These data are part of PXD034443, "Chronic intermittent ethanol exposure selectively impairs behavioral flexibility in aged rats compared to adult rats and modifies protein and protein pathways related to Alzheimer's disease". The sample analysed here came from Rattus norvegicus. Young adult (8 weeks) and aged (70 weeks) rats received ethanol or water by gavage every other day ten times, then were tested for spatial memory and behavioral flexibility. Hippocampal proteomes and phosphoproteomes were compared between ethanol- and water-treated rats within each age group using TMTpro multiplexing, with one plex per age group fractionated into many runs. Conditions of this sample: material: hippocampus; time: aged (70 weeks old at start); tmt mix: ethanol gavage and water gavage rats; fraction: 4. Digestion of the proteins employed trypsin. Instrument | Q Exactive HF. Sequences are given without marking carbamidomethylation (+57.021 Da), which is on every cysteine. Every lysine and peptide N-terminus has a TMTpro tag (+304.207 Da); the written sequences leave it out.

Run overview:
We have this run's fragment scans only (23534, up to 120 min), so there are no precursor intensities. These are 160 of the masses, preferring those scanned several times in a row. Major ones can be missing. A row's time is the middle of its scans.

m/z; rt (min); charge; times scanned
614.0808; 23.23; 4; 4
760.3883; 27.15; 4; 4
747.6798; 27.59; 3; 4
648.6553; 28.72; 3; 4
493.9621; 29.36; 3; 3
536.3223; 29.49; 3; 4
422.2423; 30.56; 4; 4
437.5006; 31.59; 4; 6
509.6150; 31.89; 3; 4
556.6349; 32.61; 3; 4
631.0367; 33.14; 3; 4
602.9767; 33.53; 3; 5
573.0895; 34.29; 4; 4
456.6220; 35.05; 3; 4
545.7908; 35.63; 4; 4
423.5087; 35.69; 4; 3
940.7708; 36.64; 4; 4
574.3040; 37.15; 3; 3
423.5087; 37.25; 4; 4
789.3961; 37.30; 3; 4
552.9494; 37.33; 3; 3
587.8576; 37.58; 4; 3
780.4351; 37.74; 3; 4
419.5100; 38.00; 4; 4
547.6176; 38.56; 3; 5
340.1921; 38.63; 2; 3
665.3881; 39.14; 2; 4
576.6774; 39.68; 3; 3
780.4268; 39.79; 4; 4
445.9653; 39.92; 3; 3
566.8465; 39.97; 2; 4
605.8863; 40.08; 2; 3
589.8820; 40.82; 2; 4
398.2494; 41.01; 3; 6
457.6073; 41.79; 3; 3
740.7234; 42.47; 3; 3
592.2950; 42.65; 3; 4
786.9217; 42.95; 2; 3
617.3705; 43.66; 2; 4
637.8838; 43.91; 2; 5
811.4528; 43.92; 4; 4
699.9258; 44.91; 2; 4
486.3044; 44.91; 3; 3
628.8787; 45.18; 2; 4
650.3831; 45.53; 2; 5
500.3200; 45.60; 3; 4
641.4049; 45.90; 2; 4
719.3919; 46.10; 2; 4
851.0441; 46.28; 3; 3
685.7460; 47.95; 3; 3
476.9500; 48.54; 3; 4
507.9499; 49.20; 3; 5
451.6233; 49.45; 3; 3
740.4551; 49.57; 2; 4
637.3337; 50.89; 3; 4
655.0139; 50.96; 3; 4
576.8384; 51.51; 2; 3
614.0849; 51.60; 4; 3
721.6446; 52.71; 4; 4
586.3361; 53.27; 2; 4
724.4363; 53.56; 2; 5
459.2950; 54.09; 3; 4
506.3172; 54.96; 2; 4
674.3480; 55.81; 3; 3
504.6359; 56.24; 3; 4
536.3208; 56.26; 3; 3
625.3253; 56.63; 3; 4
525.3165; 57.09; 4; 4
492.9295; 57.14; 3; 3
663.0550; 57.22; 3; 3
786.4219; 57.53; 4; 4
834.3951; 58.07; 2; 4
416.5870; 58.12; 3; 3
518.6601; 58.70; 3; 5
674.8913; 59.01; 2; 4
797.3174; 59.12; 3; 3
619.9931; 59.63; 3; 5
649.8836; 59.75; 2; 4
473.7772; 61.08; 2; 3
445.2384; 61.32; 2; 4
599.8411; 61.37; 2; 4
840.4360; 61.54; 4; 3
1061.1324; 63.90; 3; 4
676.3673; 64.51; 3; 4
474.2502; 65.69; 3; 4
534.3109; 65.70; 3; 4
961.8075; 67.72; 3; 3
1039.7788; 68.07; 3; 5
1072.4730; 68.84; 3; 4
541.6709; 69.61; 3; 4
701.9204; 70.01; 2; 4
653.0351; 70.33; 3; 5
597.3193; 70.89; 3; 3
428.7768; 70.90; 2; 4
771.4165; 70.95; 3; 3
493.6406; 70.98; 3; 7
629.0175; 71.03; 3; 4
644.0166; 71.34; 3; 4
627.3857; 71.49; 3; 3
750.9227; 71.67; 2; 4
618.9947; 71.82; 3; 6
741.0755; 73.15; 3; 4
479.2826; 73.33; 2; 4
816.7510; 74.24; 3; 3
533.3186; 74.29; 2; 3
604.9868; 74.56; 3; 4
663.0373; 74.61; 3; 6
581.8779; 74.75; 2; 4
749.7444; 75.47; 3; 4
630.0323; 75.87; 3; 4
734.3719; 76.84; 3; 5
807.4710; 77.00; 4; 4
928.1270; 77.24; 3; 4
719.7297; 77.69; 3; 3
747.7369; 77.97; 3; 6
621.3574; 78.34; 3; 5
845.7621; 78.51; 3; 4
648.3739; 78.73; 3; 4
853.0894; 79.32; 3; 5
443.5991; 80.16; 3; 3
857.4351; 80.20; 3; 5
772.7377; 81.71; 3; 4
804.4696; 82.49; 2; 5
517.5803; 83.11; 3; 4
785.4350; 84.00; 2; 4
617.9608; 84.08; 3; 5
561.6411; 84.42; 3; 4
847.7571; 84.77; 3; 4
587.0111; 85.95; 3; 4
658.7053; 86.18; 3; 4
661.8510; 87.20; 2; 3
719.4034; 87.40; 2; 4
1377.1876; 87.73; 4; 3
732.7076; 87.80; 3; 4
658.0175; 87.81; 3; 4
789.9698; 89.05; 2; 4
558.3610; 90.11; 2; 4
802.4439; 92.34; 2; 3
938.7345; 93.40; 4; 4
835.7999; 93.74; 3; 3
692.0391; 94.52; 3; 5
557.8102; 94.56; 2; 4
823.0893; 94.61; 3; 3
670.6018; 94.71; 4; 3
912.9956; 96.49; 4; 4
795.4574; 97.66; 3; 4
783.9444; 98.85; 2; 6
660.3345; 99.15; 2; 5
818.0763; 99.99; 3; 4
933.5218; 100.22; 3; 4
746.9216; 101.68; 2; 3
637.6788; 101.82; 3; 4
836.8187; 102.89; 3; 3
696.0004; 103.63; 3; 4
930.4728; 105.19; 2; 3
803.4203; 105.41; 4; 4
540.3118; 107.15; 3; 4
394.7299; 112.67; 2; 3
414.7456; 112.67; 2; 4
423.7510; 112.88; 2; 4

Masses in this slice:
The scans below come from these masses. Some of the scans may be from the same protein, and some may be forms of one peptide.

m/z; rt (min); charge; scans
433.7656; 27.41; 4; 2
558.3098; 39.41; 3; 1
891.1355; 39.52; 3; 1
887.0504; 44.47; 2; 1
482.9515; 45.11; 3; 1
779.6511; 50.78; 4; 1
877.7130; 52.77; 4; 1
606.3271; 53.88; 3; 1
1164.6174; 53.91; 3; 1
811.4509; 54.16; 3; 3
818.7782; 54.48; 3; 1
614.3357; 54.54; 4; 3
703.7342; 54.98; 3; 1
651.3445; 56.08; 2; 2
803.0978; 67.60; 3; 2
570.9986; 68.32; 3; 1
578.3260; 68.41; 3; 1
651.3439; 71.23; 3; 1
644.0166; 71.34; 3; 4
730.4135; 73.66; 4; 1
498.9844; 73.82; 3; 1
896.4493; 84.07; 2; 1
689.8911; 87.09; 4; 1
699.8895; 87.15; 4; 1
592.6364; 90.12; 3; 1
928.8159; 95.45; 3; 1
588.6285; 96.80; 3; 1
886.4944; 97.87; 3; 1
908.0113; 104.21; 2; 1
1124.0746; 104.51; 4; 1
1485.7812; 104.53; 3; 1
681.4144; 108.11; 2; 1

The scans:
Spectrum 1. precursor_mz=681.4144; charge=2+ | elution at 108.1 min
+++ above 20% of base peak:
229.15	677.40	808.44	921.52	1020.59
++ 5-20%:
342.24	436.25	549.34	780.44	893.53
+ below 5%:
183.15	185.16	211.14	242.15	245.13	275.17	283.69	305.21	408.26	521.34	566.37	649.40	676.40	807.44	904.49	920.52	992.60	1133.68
Candidate peptides:
- MLQMLVLPL (99%)
From: Excitatory amino acid transporter 1 (Slc1a3, P24942) (or a close relative)
Annotation:
  211.14 y2-H2O
  229.15 y2
  242.15 internal LQ
  245.13 internal ML
  305.21 intact tag
  342.24 y3
  408.26 a1
  436.25 b1
  521.34 a2
  549.34 b2
  649.40 a3
  677.40 b3
  780.44 a4
  808.44 b4
  893.53 a5
  904.49 b5-NH3
  921.52 b5
  992.60 a6
  1020.59 b6
  1133.68 b7

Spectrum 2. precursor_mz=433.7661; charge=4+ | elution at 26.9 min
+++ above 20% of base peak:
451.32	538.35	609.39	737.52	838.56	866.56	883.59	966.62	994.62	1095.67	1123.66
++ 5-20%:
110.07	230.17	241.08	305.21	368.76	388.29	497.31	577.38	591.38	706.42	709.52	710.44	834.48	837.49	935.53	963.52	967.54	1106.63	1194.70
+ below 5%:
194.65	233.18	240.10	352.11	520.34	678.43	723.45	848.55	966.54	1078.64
Candidate peptides:
- KEQEASK (99%)
From: Ankyrin 2 (Ank2, F1M5N3)
Annotation:
  305.21 intact tag
  451.32 y1
  520.34 y2-H2O
  538.35 y2
  591.38 y3-H2O
  609.39 y3
  709.52 a1
  737.52 b1
  838.56 a2
  848.55 b2-H2O
  866.56 b2
  966.62 a3
  994.62 b3
  1095.67 a4
  1106.63 b4-NH3
  1123.66 b4
  1194.70 b5

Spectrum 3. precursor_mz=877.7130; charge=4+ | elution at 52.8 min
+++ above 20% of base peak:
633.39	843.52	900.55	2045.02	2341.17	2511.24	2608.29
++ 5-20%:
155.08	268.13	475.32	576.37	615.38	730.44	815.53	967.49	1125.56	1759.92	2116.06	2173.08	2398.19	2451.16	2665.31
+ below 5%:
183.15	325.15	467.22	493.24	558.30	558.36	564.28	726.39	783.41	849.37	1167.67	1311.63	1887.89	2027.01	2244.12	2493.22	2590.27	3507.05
Candidate peptides: no peptide assigned

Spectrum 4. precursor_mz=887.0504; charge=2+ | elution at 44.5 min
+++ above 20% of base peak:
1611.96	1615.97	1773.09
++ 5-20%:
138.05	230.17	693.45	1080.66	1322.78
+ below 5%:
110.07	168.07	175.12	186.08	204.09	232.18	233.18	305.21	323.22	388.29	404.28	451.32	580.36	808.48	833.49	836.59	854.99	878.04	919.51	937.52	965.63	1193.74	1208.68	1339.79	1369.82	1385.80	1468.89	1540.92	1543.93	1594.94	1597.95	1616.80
Candidate peptides:
- VKEDLEK (99%)
From: Ankyrin 2 (Ank2, F1M5N3)
Annotation:
  305.21 intact tag
  404.28 b1
  451.32 y1
  580.36 y2
  693.45 y3
  808.48 y4
  836.59 b2
  878.04 precursor-H2O++
  919.51 y5-H2O
  937.52 y5
  965.63 b3
  1080.66 b4
  1193.74 b5
  1322.78 b6
  1369.82 y6
  1773.09 precursor

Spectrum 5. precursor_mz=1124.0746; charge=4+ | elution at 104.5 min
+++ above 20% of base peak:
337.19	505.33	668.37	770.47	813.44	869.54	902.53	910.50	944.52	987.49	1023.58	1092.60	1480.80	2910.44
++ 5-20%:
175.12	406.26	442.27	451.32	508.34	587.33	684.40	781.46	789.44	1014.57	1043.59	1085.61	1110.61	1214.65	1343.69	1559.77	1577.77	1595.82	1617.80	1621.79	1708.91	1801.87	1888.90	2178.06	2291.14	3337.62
Candidate peptides: unknown

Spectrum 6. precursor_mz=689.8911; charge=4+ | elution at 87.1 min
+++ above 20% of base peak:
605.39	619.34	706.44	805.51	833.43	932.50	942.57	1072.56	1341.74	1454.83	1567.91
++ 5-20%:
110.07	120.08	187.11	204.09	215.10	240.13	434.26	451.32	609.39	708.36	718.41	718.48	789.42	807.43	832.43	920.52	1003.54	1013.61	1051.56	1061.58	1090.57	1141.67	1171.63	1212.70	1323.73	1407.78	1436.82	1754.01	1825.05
Candidate peptides:
- EGQVDVASVLLEAGAAHSLAT(-18.01)K (90%)
From: Ankyrin 2 (Ank2, F1M5N3)
Annotation:
  110.07 imm(H)
  187.11 internal SV
  215.10 internal VD
  434.26 b1
  451.32 y1
  605.39 y3
  619.34 b3
  718.41 b4
  718.48 y4
  805.51 y5
  833.43 b5
  932.50 b6
  942.57 y6
  1003.54 b7
  1013.61 y7
  1072.56 b8-H2O
  1090.57 b8
  1141.67 y9
  1171.63 b9-H2O
  1212.70 y10
  1323.73 y11-H2O
  1341.74 y11
  1436.82 y12-H2O
  1454.83 y12
  1567.91 y13
  1754.01 y15
  1825.05 y16

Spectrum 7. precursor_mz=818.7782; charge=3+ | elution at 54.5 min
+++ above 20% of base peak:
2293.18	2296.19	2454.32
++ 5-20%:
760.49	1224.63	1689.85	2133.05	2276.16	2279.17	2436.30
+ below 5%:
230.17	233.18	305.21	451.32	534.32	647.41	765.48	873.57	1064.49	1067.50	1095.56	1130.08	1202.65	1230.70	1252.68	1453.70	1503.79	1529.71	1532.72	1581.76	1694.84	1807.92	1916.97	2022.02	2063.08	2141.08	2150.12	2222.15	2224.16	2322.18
Candidate peptides:
- SAALLLQNDHNADVQSK with a sodium ion in place of a proton (+21.982 Da); the site is not settled (90%)
From: Ankyrin 2 (Ank2, F1M5N3)
Annotation:
  305.21 intact tag
  451.32 y1
  534.32 b3
  647.41 b4
  760.49 b5
  765.48 y4
  873.57 b6
  1202.65 y8
  1252.68 b9
  1453.70 y10
  1503.79 b11
  1581.76 y11
  1689.85 b13
  1694.84 y12
  1807.92 y13
  1916.97 b15
  2063.08 y16
  2454.32 precursor

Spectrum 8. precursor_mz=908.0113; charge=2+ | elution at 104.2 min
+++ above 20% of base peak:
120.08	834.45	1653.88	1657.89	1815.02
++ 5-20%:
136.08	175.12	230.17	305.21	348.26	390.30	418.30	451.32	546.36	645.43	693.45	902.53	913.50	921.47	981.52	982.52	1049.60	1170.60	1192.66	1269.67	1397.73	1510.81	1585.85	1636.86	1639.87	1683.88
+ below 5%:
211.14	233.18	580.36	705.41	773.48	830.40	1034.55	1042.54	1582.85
Candidate peptides:
- LQVQEFMLSFLR (99%)
From: 1-phosphatidylinositol 4,5-bisphosphate phosphodiesterase gamma-1 (Plcg1, P10686)
Annotation:
  120.08 imm(F)
  175.12 y1
  305.21 intact tag
  390.30 a1
  418.30 b1
  546.36 b2
  645.43 b3
  773.48 b4
  902.53 b5
  913.50 y7
  1042.54 y8
  1049.60 b6
  1170.60 y9
  1269.67 y10
  1397.73 y11
  1815.02 precursor

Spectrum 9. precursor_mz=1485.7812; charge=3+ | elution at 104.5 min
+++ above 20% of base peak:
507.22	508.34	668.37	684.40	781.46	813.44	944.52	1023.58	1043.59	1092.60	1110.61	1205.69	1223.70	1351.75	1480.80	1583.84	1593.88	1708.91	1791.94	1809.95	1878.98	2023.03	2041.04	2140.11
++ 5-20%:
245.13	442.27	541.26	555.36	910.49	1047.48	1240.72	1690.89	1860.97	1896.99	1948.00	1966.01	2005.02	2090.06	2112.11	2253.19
Candidate peptides:
- HLEEPLSLQELDTSSGVLLPFFDPDTNIVYLCGK (99%)
From: Coronin-1A (Coro1a, Q91ZN1)
Annotation:
  245.13 internal PF
  442.27 b1
  507.22 internal PFFD
  508.34 y2
  541.26 internal PDTNI
  555.36 b2
  668.37 y3
  684.40 b3
  781.46 y4
  813.44 b4
  910.49 b5
  944.52 y5
  1023.58 b6
  1043.59 y6
  1092.60 b7-H2O
  1110.61 b7
  1205.69 b8-H2O
  1223.70 b8
  1351.75 b9
  1480.80 b10
  1583.84 y11
  1593.88 b11
  1690.89 b12-H2O
  1708.91 b12
  1791.94 b13-H2O
  1809.95 b13
  1878.98 b14-H2O
  1896.99 b14
  1966.01 b15-H2O
  2023.03 b16-H2O
  2041.04 b16
  2090.06 y15
  2112.11 a17
  2140.11 b17
  2253.19 b18

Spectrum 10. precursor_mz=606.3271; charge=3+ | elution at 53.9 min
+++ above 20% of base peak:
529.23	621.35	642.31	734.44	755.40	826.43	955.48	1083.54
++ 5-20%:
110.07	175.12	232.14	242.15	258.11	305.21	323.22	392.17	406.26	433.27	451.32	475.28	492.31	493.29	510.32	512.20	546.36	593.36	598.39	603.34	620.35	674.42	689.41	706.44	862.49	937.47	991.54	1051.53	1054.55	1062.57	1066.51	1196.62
Candidate peptides:
- TSQLQEALLHCGR (99%)
From: Dystonin (Dst, A0A8I5ZQD4)
Annotation:
  110.07 imm(H)
  175.12 y1
  232.14 y2
  242.15 internal QL
  258.11 internal QE
  305.21 intact tag
  392.17 y3
  406.26 b1
  475.28 b2-H2O
  493.29 b2
  512.20 y4-NH3
  529.23 y4
  593.36 a3
  603.34 b3-H2O
  621.35 b3
  642.31 y5
  706.44 a4
  734.44 b4
  755.40 y6
  826.43 y7
  862.49 b5
  937.47 y8-H2O
  955.48 y8
  991.54 b6
  1062.57 b7
  1066.51 y9-NH3
  1083.54 y9
  1196.62 y10

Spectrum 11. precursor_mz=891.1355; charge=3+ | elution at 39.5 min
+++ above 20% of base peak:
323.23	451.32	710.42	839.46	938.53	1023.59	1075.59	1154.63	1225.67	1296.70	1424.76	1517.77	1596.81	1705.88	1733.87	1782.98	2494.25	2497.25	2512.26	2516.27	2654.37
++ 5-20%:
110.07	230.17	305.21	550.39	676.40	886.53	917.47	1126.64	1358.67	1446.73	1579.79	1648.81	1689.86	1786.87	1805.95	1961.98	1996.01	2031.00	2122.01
Candidate peptides:
- NGLSPLHMAAQGDHVECVK (99%)
From: Ankyrin 2 (Ank2, F1M5N3)
Annotation:
  110.07 imm(H)
  305.21 intact tag
  451.32 y1
  550.39 y2
  676.40 b4
  710.42 y3
  839.46 y4
  886.53 b6
  938.53 y5
  1023.59 b7
  1075.59 y6
  1126.64 a8
  1154.63 b8
  1225.67 b9
  1296.70 b10
  1358.67 y9-NH3
  1424.76 b11
  1446.73 y10
  1517.77 y11
  1579.79 b13-NH3
  1596.81 b13
  1648.81 y12
  1705.88 a14
  1733.87 b14
  1961.98 b16
  1996.01 y15
  2122.01 b17

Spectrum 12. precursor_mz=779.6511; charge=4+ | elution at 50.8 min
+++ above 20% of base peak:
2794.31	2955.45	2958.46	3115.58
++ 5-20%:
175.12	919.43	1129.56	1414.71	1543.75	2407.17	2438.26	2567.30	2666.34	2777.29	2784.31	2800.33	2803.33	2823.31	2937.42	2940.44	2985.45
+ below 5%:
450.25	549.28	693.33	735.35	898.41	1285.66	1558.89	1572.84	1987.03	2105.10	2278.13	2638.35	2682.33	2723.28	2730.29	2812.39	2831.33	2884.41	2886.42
Candidate peptides:
- EDEGYIKEEERPLPENEFQR (99%)
From: Potassium voltage-gated channel subfamily A member 2 (Kcna2, P63142)
Annotation:
  175.12 y1
  450.25 y3
  549.28 b2
  693.33 y5
  735.35 b4
  898.41 b5
  919.43 y7
  1129.56 y9
  1285.66 y10
  1414.71 y11
  1543.75 y12
  1572.84 b8
  1987.03 b11
  2105.10 y14
  2438.26 y17
  2567.30 y18
  2638.35 a17
  2666.34 b17
  2682.33 y19
  3115.58 precursor

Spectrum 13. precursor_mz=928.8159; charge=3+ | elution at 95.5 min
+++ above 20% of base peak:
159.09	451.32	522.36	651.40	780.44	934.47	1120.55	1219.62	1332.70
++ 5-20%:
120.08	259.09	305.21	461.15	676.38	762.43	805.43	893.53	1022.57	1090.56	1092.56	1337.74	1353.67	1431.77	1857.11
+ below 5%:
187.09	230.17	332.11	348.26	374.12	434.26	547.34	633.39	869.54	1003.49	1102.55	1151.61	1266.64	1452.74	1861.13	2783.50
Candidate peptides:
- ELEEEWVIVSDEEIEEAK (99%)
From: Ankyrin 2 (Ank2, F1M5N3)
Annotation:
  159.09 imm(W)
  259.09 internal EE
  305.21 intact tag
  332.11 internal SDE
  374.12 internal DEE
  434.26 b1
  451.32 y1
  461.15 internal SDEE
  522.36 y2
  547.34 b2
  633.39 y3-H2O
  651.40 y3
  676.38 b3
  762.43 y4-H2O
  780.44 y4
  805.43 b4
  893.53 y5
  934.47 b5
  1022.57 y6
  1092.56 a6
  1120.55 b6
  1151.61 y7
  1219.62 b7
  1266.64 y8
  1332.70 b8
  1353.67 y9
  1431.77 b9
  1452.74 y10

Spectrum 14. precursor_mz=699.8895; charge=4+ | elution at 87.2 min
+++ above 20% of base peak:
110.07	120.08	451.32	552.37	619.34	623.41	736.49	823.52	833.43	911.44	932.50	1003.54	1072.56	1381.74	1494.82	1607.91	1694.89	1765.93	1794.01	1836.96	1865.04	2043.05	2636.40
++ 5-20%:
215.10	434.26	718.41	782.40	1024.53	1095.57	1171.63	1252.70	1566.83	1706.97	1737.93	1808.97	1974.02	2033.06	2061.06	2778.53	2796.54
Compared with scan 6, this peptide measures about 39.99 Da heavier. The peaks in common include that scan's b1, b3, b4, b5, b6, b7 and y1. Shifted by that mass: scan 6's y11 to 1381.74, y12 to 1494.82, y13 to 1607.91, y15 to 1794.01, y16 to 1865.04.
Candidate peptides:
- EGQVDVASVLLEAGAAHSLATK and a sodium ion in place of a proton (+21.982 Da), position not fixed by the fragments (90%)
From: Ankyrin 2 (Ank2, F1M5N3)
Annotation:
  110.07 imm(H)
  215.10 internal VD
  434.26 b1
  451.32 y1
  552.37 y2
  619.34 b3
  623.41 y3
  718.41 b4
  736.49 y4
  823.52 y5
  833.43 b5
  932.50 b6
  1003.54 b7
  1072.56 b8-H2O
  1171.63 b9-H2O
  1381.74 y11
  1494.82 y12
  1566.83 b12
  1607.91 y13
  1694.89 b14
  1706.97 y14
  1737.93 a15
  1765.93 b15
  1794.01 y15
  1808.97 a16
  1836.96 b16
  1865.04 y16
  1974.02 b17
  2033.06 a18
  2043.05 b18-H2O
  2061.06 b18
  2796.54 precursor

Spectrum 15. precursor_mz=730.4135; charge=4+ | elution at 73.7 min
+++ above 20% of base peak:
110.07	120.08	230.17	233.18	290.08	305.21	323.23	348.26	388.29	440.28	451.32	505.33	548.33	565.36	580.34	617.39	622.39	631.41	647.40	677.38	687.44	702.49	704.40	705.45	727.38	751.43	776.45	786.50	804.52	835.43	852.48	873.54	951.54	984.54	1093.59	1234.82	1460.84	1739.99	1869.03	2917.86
Candidate peptides:
- SLLSVCEVDKEVVTEGNK (99%)
From: Dystonin (Dst, A0A8I5ZQD4)
Annotation:
  290.08 internal CE
  305.21 intact tag
  451.32 y1
  505.33 b2
  548.33 y2-NH3
  565.36 y2
  622.39 y3
  647.40 internal VDK
  677.38 internal DKE
  687.44 b4-H2O
  705.45 b4
  751.43 y4
  776.45 internal EVDK
  786.50 b5-H2O
  804.52 b5
  852.48 y5
  951.54 y6
  1093.59 b7
  1739.99 b10
  1869.03 b11

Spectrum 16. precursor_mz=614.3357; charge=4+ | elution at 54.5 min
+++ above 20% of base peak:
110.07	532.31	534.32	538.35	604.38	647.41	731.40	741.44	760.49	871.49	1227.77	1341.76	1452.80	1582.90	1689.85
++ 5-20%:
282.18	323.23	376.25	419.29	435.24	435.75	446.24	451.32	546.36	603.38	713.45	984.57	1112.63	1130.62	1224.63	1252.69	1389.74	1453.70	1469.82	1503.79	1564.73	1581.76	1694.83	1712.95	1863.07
Same neutral mass as scan 7, in a different charge state and at about the same time. Shared peaks include that scan's b5, b9, b11, b13, y1, y10, y11 and y12.
Candidate peptides:
- SAALLLQNDHNADVQSK + a sodium ion in place of a proton (+21.982 Da) (site open) (90%)
From: Ankyrin 2 (Ank2, F1M5N3)
Annotation:
  110.07 imm(H)
  451.32 y1
  534.32 b3
  538.35 y2
  647.41 b4
  760.49 b5
  1252.69 b9
  1389.74 b10
  1453.70 y10
  1503.79 b11
  1564.73 y11-NH3
  1581.76 y11
  1689.85 b13
  1694.83 y12

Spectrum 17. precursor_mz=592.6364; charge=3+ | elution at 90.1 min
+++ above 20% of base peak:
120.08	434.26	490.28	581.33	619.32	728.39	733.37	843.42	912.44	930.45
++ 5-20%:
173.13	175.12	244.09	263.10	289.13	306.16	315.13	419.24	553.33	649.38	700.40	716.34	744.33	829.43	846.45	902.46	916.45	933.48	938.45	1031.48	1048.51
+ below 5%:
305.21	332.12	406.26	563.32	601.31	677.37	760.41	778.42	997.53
Candidate peptides:
- EFFDSLNEAIMR (99%)
From: Excitatory amino acid transporter 1 (Slc1a3, P24942)
Annotation:
  120.08 imm(F)
  175.12 y1
  244.09 internal NE
  263.10 internal FD
  289.13 y2-NH3
  305.21 intact tag
  306.16 y2
  315.13 internal NEA
  406.26 a1
  419.24 y3
  434.26 b1
  490.28 y4
  553.33 a2
  563.32 b2-H2O
  581.33 b2
  601.31 y5-H2O
  619.32 y5
  700.40 a3
  716.34 y6-NH3
  728.39 b3
  733.37 y6
  829.43 y7-NH3
  843.42 b4
  846.45 y7
  902.46 a5
  912.44 b5-H2O
  916.45 y8-NH3
  930.45 b5
  933.48 y8
  1031.48 y9-NH3
  1048.51 y9

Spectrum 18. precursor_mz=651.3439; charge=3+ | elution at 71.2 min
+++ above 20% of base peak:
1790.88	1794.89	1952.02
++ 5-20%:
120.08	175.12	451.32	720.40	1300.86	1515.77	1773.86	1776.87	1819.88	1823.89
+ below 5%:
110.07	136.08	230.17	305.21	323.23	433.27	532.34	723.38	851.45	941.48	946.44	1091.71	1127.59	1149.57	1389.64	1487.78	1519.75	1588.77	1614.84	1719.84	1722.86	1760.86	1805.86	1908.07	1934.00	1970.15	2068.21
Candidate peptides:
- QIQESVAFASQVYR and a sodium ion in place of a proton (+21.982 Da), position not fixed by the fragments (40%)
- something unlisted (60%)
From: Ankyrin 2 (Ank2, F1M5N3), if the peptide is right
Annotation:
  120.08 imm(F)
  136.08 imm(Y)
  175.12 y1
  305.21 intact tag
  433.27 b1
  723.38 y6
  941.48 y8
  1127.59 y10
  1389.64 y12-NH3
  1487.78 a11
  1515.77 b11
  1519.75 y13
  1614.84 b12
  1952.02 precursor

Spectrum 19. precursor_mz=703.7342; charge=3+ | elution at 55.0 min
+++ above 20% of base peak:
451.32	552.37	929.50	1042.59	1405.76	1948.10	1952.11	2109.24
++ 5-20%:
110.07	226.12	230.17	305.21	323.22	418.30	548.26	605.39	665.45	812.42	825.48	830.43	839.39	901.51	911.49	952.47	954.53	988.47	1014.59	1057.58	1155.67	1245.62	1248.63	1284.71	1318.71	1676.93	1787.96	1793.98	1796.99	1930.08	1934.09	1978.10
Candidate peptides:
- HATDTVLIECLTK (99%)
From: Ankyrin 2 (Ank2, F1M5N3)
Annotation:
  110.07 imm(H)
  305.21 intact tag
  451.32 y1
  552.37 y2
  665.45 y3
  812.42 b5-H2O
  825.48 y4
  830.43 b5
  901.51 a6
  911.49 b6-H2O
  929.50 b6
  954.53 y5
  1014.59 a7
  1042.59 b7
  1155.67 b8
  1284.71 b9

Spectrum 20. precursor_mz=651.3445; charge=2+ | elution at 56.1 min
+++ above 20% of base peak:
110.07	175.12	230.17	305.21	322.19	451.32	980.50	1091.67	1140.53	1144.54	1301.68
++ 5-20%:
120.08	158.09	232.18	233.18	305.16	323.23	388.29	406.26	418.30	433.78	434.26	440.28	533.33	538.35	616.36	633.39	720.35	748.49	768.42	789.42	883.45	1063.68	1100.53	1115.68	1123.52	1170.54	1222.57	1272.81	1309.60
Candidate peptides:
- TWTTADFR (90%)
From: A kinase (PRKA) anchor protein 8-like (Akap8l, A0A9K3Y6N0)
Annotation:
  120.08 imm(F)
  158.09 y1-NH3
  175.12 y1
  305.16 y2-NH3
  305.21 intact tag
  322.19 y2
  406.26 b1
  980.50 b6
  1301.68 precursor

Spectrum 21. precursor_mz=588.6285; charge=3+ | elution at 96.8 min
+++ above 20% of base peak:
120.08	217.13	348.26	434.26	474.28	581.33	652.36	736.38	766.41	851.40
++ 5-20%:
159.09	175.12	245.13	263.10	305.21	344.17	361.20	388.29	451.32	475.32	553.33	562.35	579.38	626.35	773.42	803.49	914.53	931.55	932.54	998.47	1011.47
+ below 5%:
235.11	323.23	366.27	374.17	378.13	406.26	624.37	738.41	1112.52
Candidate peptides:
- EFANFDFDIWR (99%)
From: Dystonin (Dst, A0A8I5ZQD4)
Annotation:
  120.08 imm(F)
  159.09 imm(W)
  175.12 y1
  235.11 internal FD-CO
  263.10 internal FD
  305.21 intact tag
  344.17 y2-NH3
  361.20 y2
  378.13 internal DFD
  406.26 a1
  434.26 b1
  474.28 y3
  553.33 a2
  581.33 b2
  624.37 a3
  652.36 b3
  736.38 y5
  738.41 a4
  766.41 b4
  851.40 y6
  998.47 y7
  1011.47 b6-NH3
  1112.52 y8

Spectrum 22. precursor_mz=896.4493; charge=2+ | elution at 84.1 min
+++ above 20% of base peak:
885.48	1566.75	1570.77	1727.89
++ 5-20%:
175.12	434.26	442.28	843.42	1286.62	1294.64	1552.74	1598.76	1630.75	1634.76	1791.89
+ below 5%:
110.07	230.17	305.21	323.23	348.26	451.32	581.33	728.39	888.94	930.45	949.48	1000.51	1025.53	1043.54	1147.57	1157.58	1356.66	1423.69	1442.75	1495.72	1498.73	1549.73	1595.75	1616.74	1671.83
Against scan 17, the neutral mass is about 16.00 Da heavier. The peaks in common include scan 17's b1, b2, b3, b4, b5 and y1. Moved by the same mass: scan 17's y8 to 949.48.
Candidate peptides:
- EFFDSLNEAIM(+15.99)R (90%)
From: Excitatory amino acid transporter 1 (Slc1a3, P24942)
Annotation:
  175.12 y1
  305.21 intact tag
  434.26 b1
  442.28 y4-CH4SO
  581.33 b2
  728.39 b3
  843.42 b4
  885.48 y8-CH4SO
  930.45 b5
  949.48 y8
  1000.51 y9-CH4SO
  1025.53 b6-H2O
  1043.54 b6
  1147.57 y10-CH4SO
  1157.58 b7
  1286.62 b8
  1294.64 y11-CH4SO
  1791.89 precursor

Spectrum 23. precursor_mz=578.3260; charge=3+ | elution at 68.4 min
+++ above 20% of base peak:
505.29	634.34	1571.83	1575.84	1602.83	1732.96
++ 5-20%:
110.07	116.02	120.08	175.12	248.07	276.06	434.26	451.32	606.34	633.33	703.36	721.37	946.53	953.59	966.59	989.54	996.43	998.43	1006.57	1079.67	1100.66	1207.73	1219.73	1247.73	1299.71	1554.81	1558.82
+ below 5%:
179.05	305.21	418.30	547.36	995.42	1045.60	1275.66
Candidate peptides:
- EGHVGLVQELLGR and a sodium ion in place of a proton (+21.982 Da), position not fixed by the fragments (35%)
- something unlisted (65%)
From: Ankyrin 2 (Ank2, F1M5N3), if the peptide is right
Annotation:
  110.07 imm(H)
  175.12 y1
  305.21 intact tag
  434.26 b1
  989.54 y9-NH3
  1006.57 y9
  1275.66 b9
  1299.71 y12
  1732.96 precursor

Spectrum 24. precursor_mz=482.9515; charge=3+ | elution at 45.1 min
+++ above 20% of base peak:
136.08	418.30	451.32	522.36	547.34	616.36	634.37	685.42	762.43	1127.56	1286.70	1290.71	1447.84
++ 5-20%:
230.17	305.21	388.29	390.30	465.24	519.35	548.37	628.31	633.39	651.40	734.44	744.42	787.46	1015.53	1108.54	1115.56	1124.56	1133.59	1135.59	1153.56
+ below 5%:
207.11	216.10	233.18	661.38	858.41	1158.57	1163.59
Candidate peptides:
- LESQYAK (99%)
From: Dystonin (Dst, A0A8I5ZQD4)
Annotation:
  136.08 imm(Y)
  216.10 internal SQ
  305.21 intact tag
  390.30 a1
  418.30 b1
  451.32 y1
  519.35 a2
  522.36 y2
  547.34 b2
  616.36 b3-H2O
  634.37 b3
  685.42 y3
  734.44 a4
  744.42 b4-H2O
  762.43 b4

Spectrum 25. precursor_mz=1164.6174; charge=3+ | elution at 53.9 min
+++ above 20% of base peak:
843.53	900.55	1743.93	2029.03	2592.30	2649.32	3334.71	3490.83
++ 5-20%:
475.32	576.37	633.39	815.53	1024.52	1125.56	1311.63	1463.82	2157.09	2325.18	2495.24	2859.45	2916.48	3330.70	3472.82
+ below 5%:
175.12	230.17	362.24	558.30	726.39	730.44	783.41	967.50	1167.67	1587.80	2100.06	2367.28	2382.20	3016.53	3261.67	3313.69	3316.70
Candidate peptides:
- GLTGPIGPP(+15.99)GPAGAP(+15.99)GDKGETGPSGPAGPTGAR (75%)
- something unlisted (25%)
From: Collagen alpha-1(I) chain (Col1a1, P02454), if the peptide is right
Annotation:
  175.12 y1
  362.24 b1
  475.32 b2
  558.30 y6
  576.37 b3
  633.39 b4
  726.39 y8
  730.44 b5
  783.41 y9
  815.53 a6
  843.53 b6
  900.55 b7
  967.50 y11
  1024.52 y12
  1125.56 y13
  1167.67 b10
  1311.63 y15
  1463.82 b14
  1743.93 y16
  2029.03 y19
  2100.06 y20
  2157.09 y21
  2325.18 y23
  2367.28 b20
  2382.20 y24
  2495.24 y25
  2592.30 y26
  2649.32 y27
  2859.45 y29
  2916.48 y30

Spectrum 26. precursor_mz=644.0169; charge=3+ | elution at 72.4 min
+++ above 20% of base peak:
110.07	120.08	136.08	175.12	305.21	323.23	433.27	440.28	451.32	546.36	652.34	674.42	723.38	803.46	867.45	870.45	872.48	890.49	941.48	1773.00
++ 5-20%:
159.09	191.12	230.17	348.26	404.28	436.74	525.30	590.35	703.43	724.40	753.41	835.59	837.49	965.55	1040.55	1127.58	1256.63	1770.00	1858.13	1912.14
Candidate peptides:
- QIQESVAFASQVYR (99%)
From: Ankyrin 2 (Ank2, F1M5N3)
Annotation:
  120.08 imm(F)
  136.08 imm(Y)
  175.12 y1
  305.21 intact tag
  433.27 b1
  546.36 b2
  652.34 y5
  674.42 b3
  723.38 y6
  803.46 b4
  870.45 y7
  872.48 b5-H2O
  890.49 b5
  941.48 y8
  1040.55 y9
  1127.58 y10
  1256.63 y11

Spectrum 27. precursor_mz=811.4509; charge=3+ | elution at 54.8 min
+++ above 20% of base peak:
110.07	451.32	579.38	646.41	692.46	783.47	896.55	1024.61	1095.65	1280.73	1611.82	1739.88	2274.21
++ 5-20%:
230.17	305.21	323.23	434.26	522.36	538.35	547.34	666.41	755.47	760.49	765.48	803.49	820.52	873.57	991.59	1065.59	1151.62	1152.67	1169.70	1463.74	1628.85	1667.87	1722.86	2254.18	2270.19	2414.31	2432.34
Compared with scan 7, this peptide measures about 21.98 Da lighter. The peaks in common include that scan's b5, b6, y1 and y4. Shifted by that mass: scan 7's b13 to 1667.87.
Candidate peptides:
- SAALLLQNDHNADVQSK (90%)
From: Ankyrin 2 (Ank2, F1M5N3)
Annotation:
  110.07 imm(H)
  305.21 intact tag
  451.32 y1
  538.35 y2
  666.41 y3
  760.49 b5
  765.48 y4
  873.57 b6
  1065.59 y7
  1667.87 b13
  2432.34 precursor
Likely interfering peptide: EIVHIQAGQCGNQIGAK/3 at m/z 811.12, with y2 522.36, b2 547.34, y3 579.38, b3 646.41, y4 692.46, b4 783.47, y5 820.52, b5 896.55, y7 991.59, b6 1024.61, b7 1095.65, y8 1151.62, b8 1152.67, b9 1280.73, b12 1611.82, b13 1739.88

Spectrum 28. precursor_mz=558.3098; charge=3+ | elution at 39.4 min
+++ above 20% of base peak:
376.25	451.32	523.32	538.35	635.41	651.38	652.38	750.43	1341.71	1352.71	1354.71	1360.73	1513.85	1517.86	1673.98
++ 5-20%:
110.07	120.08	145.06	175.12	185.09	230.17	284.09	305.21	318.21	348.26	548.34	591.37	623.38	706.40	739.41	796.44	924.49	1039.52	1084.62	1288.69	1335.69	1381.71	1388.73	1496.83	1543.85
Candidate peptides:
- AFQSGQDPSK (99%)
From: Ankyrin 2 (Ank2, F1M5N3)
Annotation:
  120.08 imm(F)
  305.21 intact tag
  318.21 y3++
  348.26 a1
  376.25 b1
  451.32 y1
  523.32 b2
  538.35 y2
  623.38 a3
  635.41 y3
  651.38 b3
  750.43 y4

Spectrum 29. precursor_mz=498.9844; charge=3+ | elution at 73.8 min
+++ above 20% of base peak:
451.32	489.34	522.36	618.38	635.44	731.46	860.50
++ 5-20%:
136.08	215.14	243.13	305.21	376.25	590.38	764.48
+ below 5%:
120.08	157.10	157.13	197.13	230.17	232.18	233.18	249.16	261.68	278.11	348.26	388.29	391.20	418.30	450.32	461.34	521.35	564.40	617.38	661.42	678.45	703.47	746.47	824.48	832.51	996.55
Candidate peptides:
- AIEIELAK (99%)
From: Dystonin (Dst, A0A8I5ZQD4)
Annotation:
  215.14 internal IE-CO
  243.13 internal IE
  261.68 y2++
  305.21 intact tag
  348.26 a1
  376.25 b1
  451.32 y1
  461.34 a2
  489.34 b2
  522.36 y2
  590.38 a3
  618.38 b3
  635.44 y3
  703.47 a4
  731.46 b4
  746.47 y4-H2O
  764.48 y4
  832.51 a5
  860.50 b5

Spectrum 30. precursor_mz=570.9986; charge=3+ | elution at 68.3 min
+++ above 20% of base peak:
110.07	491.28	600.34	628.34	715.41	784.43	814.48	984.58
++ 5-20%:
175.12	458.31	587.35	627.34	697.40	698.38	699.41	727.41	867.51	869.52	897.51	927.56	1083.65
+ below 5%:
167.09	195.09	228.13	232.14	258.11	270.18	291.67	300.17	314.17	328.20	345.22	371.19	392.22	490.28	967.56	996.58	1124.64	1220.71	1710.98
Candidate peptides:
- EGHVGLVQELLGR (99%)
From: Ankyrin 2 (Ank2, F1M5N3)
Annotation:
  110.07 imm(H)
  167.09 internal GH-CO
  175.12 y1
  195.09 internal GH
  228.13 internal VQ
  232.14 y2
  258.11 internal QE
  270.18 internal VGL
  328.20 y3-NH3
  345.22 y3
  371.19 internal QEL
  458.31 y4
  491.28 b2
  587.35 y5
  600.34 a3
  627.34 b9++
  628.34 b3
  697.40 y6-H2O
  698.38 y6-NH3
  699.41 a4
  715.41 y6
  727.41 b4
  784.43 b5
  814.48 y7
  869.52 a6
  897.51 b6
  927.56 y8
  967.56 y9-NH3
  984.58 y9
  996.58 b7
  1083.65 y10
  1124.64 b8
  1220.71 y11
  1710.98 precursor

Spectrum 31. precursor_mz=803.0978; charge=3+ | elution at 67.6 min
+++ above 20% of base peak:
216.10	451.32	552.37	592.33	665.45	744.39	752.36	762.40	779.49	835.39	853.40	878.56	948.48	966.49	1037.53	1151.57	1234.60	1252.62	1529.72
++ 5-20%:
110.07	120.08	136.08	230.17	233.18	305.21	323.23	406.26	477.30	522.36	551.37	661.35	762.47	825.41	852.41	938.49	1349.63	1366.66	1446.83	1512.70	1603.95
Candidate peptides:
- TAN(+0.98)CTLANTNYVNITK (99%)
From: Potassium voltage-gated channel subfamily A member 2 (Kcna2, P63142)
Annotation:
  136.08 imm(Y)
  216.10 internal NT
  305.21 intact tag
  406.26 b1
  451.32 y1
  477.30 b2
  552.37 y2
  592.33 b3
  665.45 y3
  752.36 b4
  762.47 y4-NH3
  779.49 y4
  825.41 a5
  835.39 b5-H2O
  853.40 b5
  878.56 y5
  938.49 a6
  948.48 b6-H2O
  966.49 b6
  1037.53 b7
  1151.57 b8
  1234.60 b9-H2O
  1252.62 b9
  1349.63 b10-NH3
  1366.66 b10
  1512.70 b11-NH3
  1529.72 b11

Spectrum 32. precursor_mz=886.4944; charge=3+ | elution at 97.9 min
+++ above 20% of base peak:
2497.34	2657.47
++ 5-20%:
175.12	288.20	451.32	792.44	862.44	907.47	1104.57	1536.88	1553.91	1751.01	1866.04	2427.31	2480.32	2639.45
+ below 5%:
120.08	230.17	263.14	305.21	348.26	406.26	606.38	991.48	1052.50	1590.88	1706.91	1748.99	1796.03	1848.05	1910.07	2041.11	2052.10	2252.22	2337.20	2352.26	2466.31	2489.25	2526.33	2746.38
Candidate peptides:
- TSLADDTLKLENMLSELR (99%)
From: Dystonin (Dst, A0A8I5ZQD4)
Annotation:
  175.12 y1
  288.20 y2
  305.21 intact tag
  406.26 b1
  606.38 b3
  792.44 b5
  862.44 y7
  907.47 b6
  991.48 y8
  1104.57 y9
  1536.88 y10
  1553.91 b9
  1751.01 y12
  1796.03 b11
  1866.04 y13
  1910.07 b12
  2041.11 b13
  2052.10 y15
  2252.22 y17
  2352.26 b16-H2O
  2466.31 b17-NH3
  2657.47 precursor

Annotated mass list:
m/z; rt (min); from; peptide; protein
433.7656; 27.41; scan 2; KEQEASK; Ank2
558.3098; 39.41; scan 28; AFQSGQDPSK; Ank2
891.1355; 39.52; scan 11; NGLSPLHMAAQGDHVECVK; Ank2
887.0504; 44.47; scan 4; VKEDLEK; Ank2
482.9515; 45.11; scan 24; LESQYAK; Dst
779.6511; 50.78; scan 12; EDEGYIKEEERPLPENEFQR; Kcna2
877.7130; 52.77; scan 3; unassigned; -
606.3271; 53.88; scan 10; TSQLQEALLHCGR; Dst
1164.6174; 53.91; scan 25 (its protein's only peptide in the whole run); GLTGPIGPP(+15.99)GPAGAP(+15.99)GDKGETGPSGPAGPTGAR (uncertain); Col1a1, if the peptide is right (rests on one peptide)
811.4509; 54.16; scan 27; SAALLLQNDHNADVQSK; Ank2
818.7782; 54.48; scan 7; SAALLLQNDHNADVQSK and a sodium ion in place of a proton (+21.982 Da), position not fixed by the fragments; Ank2
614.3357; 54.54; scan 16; SAALLLQNDHNADVQSK, carrying a sodium ion in place of a proton (+21.982 Da) at an undetermined site; Ank2
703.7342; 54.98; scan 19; HATDTVLIECLTK; Ank2
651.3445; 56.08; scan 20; TWTTADFR; Akap8l
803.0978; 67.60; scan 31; TAN(+0.98)CTLANTNYVNITK; Kcna2
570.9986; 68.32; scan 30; EGHVGLVQELLGR; Ank2
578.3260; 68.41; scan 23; EGHVGLVQELLGR plus a sodium ion in place of a proton (+21.982 Da), site not determined (only a guess); Ank2, if the peptide is right
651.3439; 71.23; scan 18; QIQESVAFASQVYR with a sodium ion in place of a proton (+21.982 Da) (unlocalised) (only a guess); Ank2, if the peptide is right
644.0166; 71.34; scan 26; QIQESVAFASQVYR; Ank2
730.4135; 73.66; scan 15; SLLSVCEVDKEVVTEGNK; Dst
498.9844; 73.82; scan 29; AIEIELAK; Dst
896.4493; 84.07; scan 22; EFFDSLNEAIM(+15.99)R; Slc1a3
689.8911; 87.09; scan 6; EGQVDVASVLLEAGAAHSLAT(-18.01)K; Ank2
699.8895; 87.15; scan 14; EGQVDVASVLLEAGAAHSLATK + a sodium ion in place of a proton (+21.982 Da) (site open); Ank2
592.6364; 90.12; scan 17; EFFDSLNEAIMR; Slc1a3
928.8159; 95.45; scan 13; ELEEEWVIVSDEEIEEAK; Ank2
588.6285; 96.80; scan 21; EFANFDFDIWR; Dst
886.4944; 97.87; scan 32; TSLADDTLKLENMLSELR; Dst
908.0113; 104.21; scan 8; LQVQEFMLSFLR; Plcg1
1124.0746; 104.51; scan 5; unassigned; -
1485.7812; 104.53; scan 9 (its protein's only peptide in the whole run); HLEEPLSLQELDTSSGVLLPFFDPDTNIVYLCGK; Coro1a (rests on one peptide)
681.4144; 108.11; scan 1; MLQMLVLPL; Slc1a3 (or a close relative)

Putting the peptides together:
- Scans 1, 17 and 22: 2 peptides of Excitatory amino acid transporter 1 (Slc1a3, P24942). These scans cover residues 91-99 and 269-280 of its 543 residues. 1 of the peptides could also come from a close relative.
- Scans 2, 4, 6, 7, 11, 13, 14, 16, 19, 26, 27, 28 and 30: 10 peptides of Ankyrin 2 (Ank2, F1M5N3). These scans cover residues 70-82, 203-219, 327-345, 536-557, 1269-1282, 1518-1524, 1549-1566, 1952-1961, 3582-3594 and 3648-3654 of its 4017 residues. Scans 18 and 23 may belong here too.
- Scans 10, 15, 21, 24, 29 and 32: 6 peptides of Dystonin (Dst, A0A8I5ZQD4). These scans cover residues 858-864, 5113-5130, 5477-5489, 6505-6512, 6868-6885 and 7271-7281 of its 7701 residues.
- Scans 12 and 31: 2 peptides of Potassium voltage-gated channel subfamily A member 2 (Kcna2, P63142). These scans cover residues 128-147 and 479-494 of its 499 residues.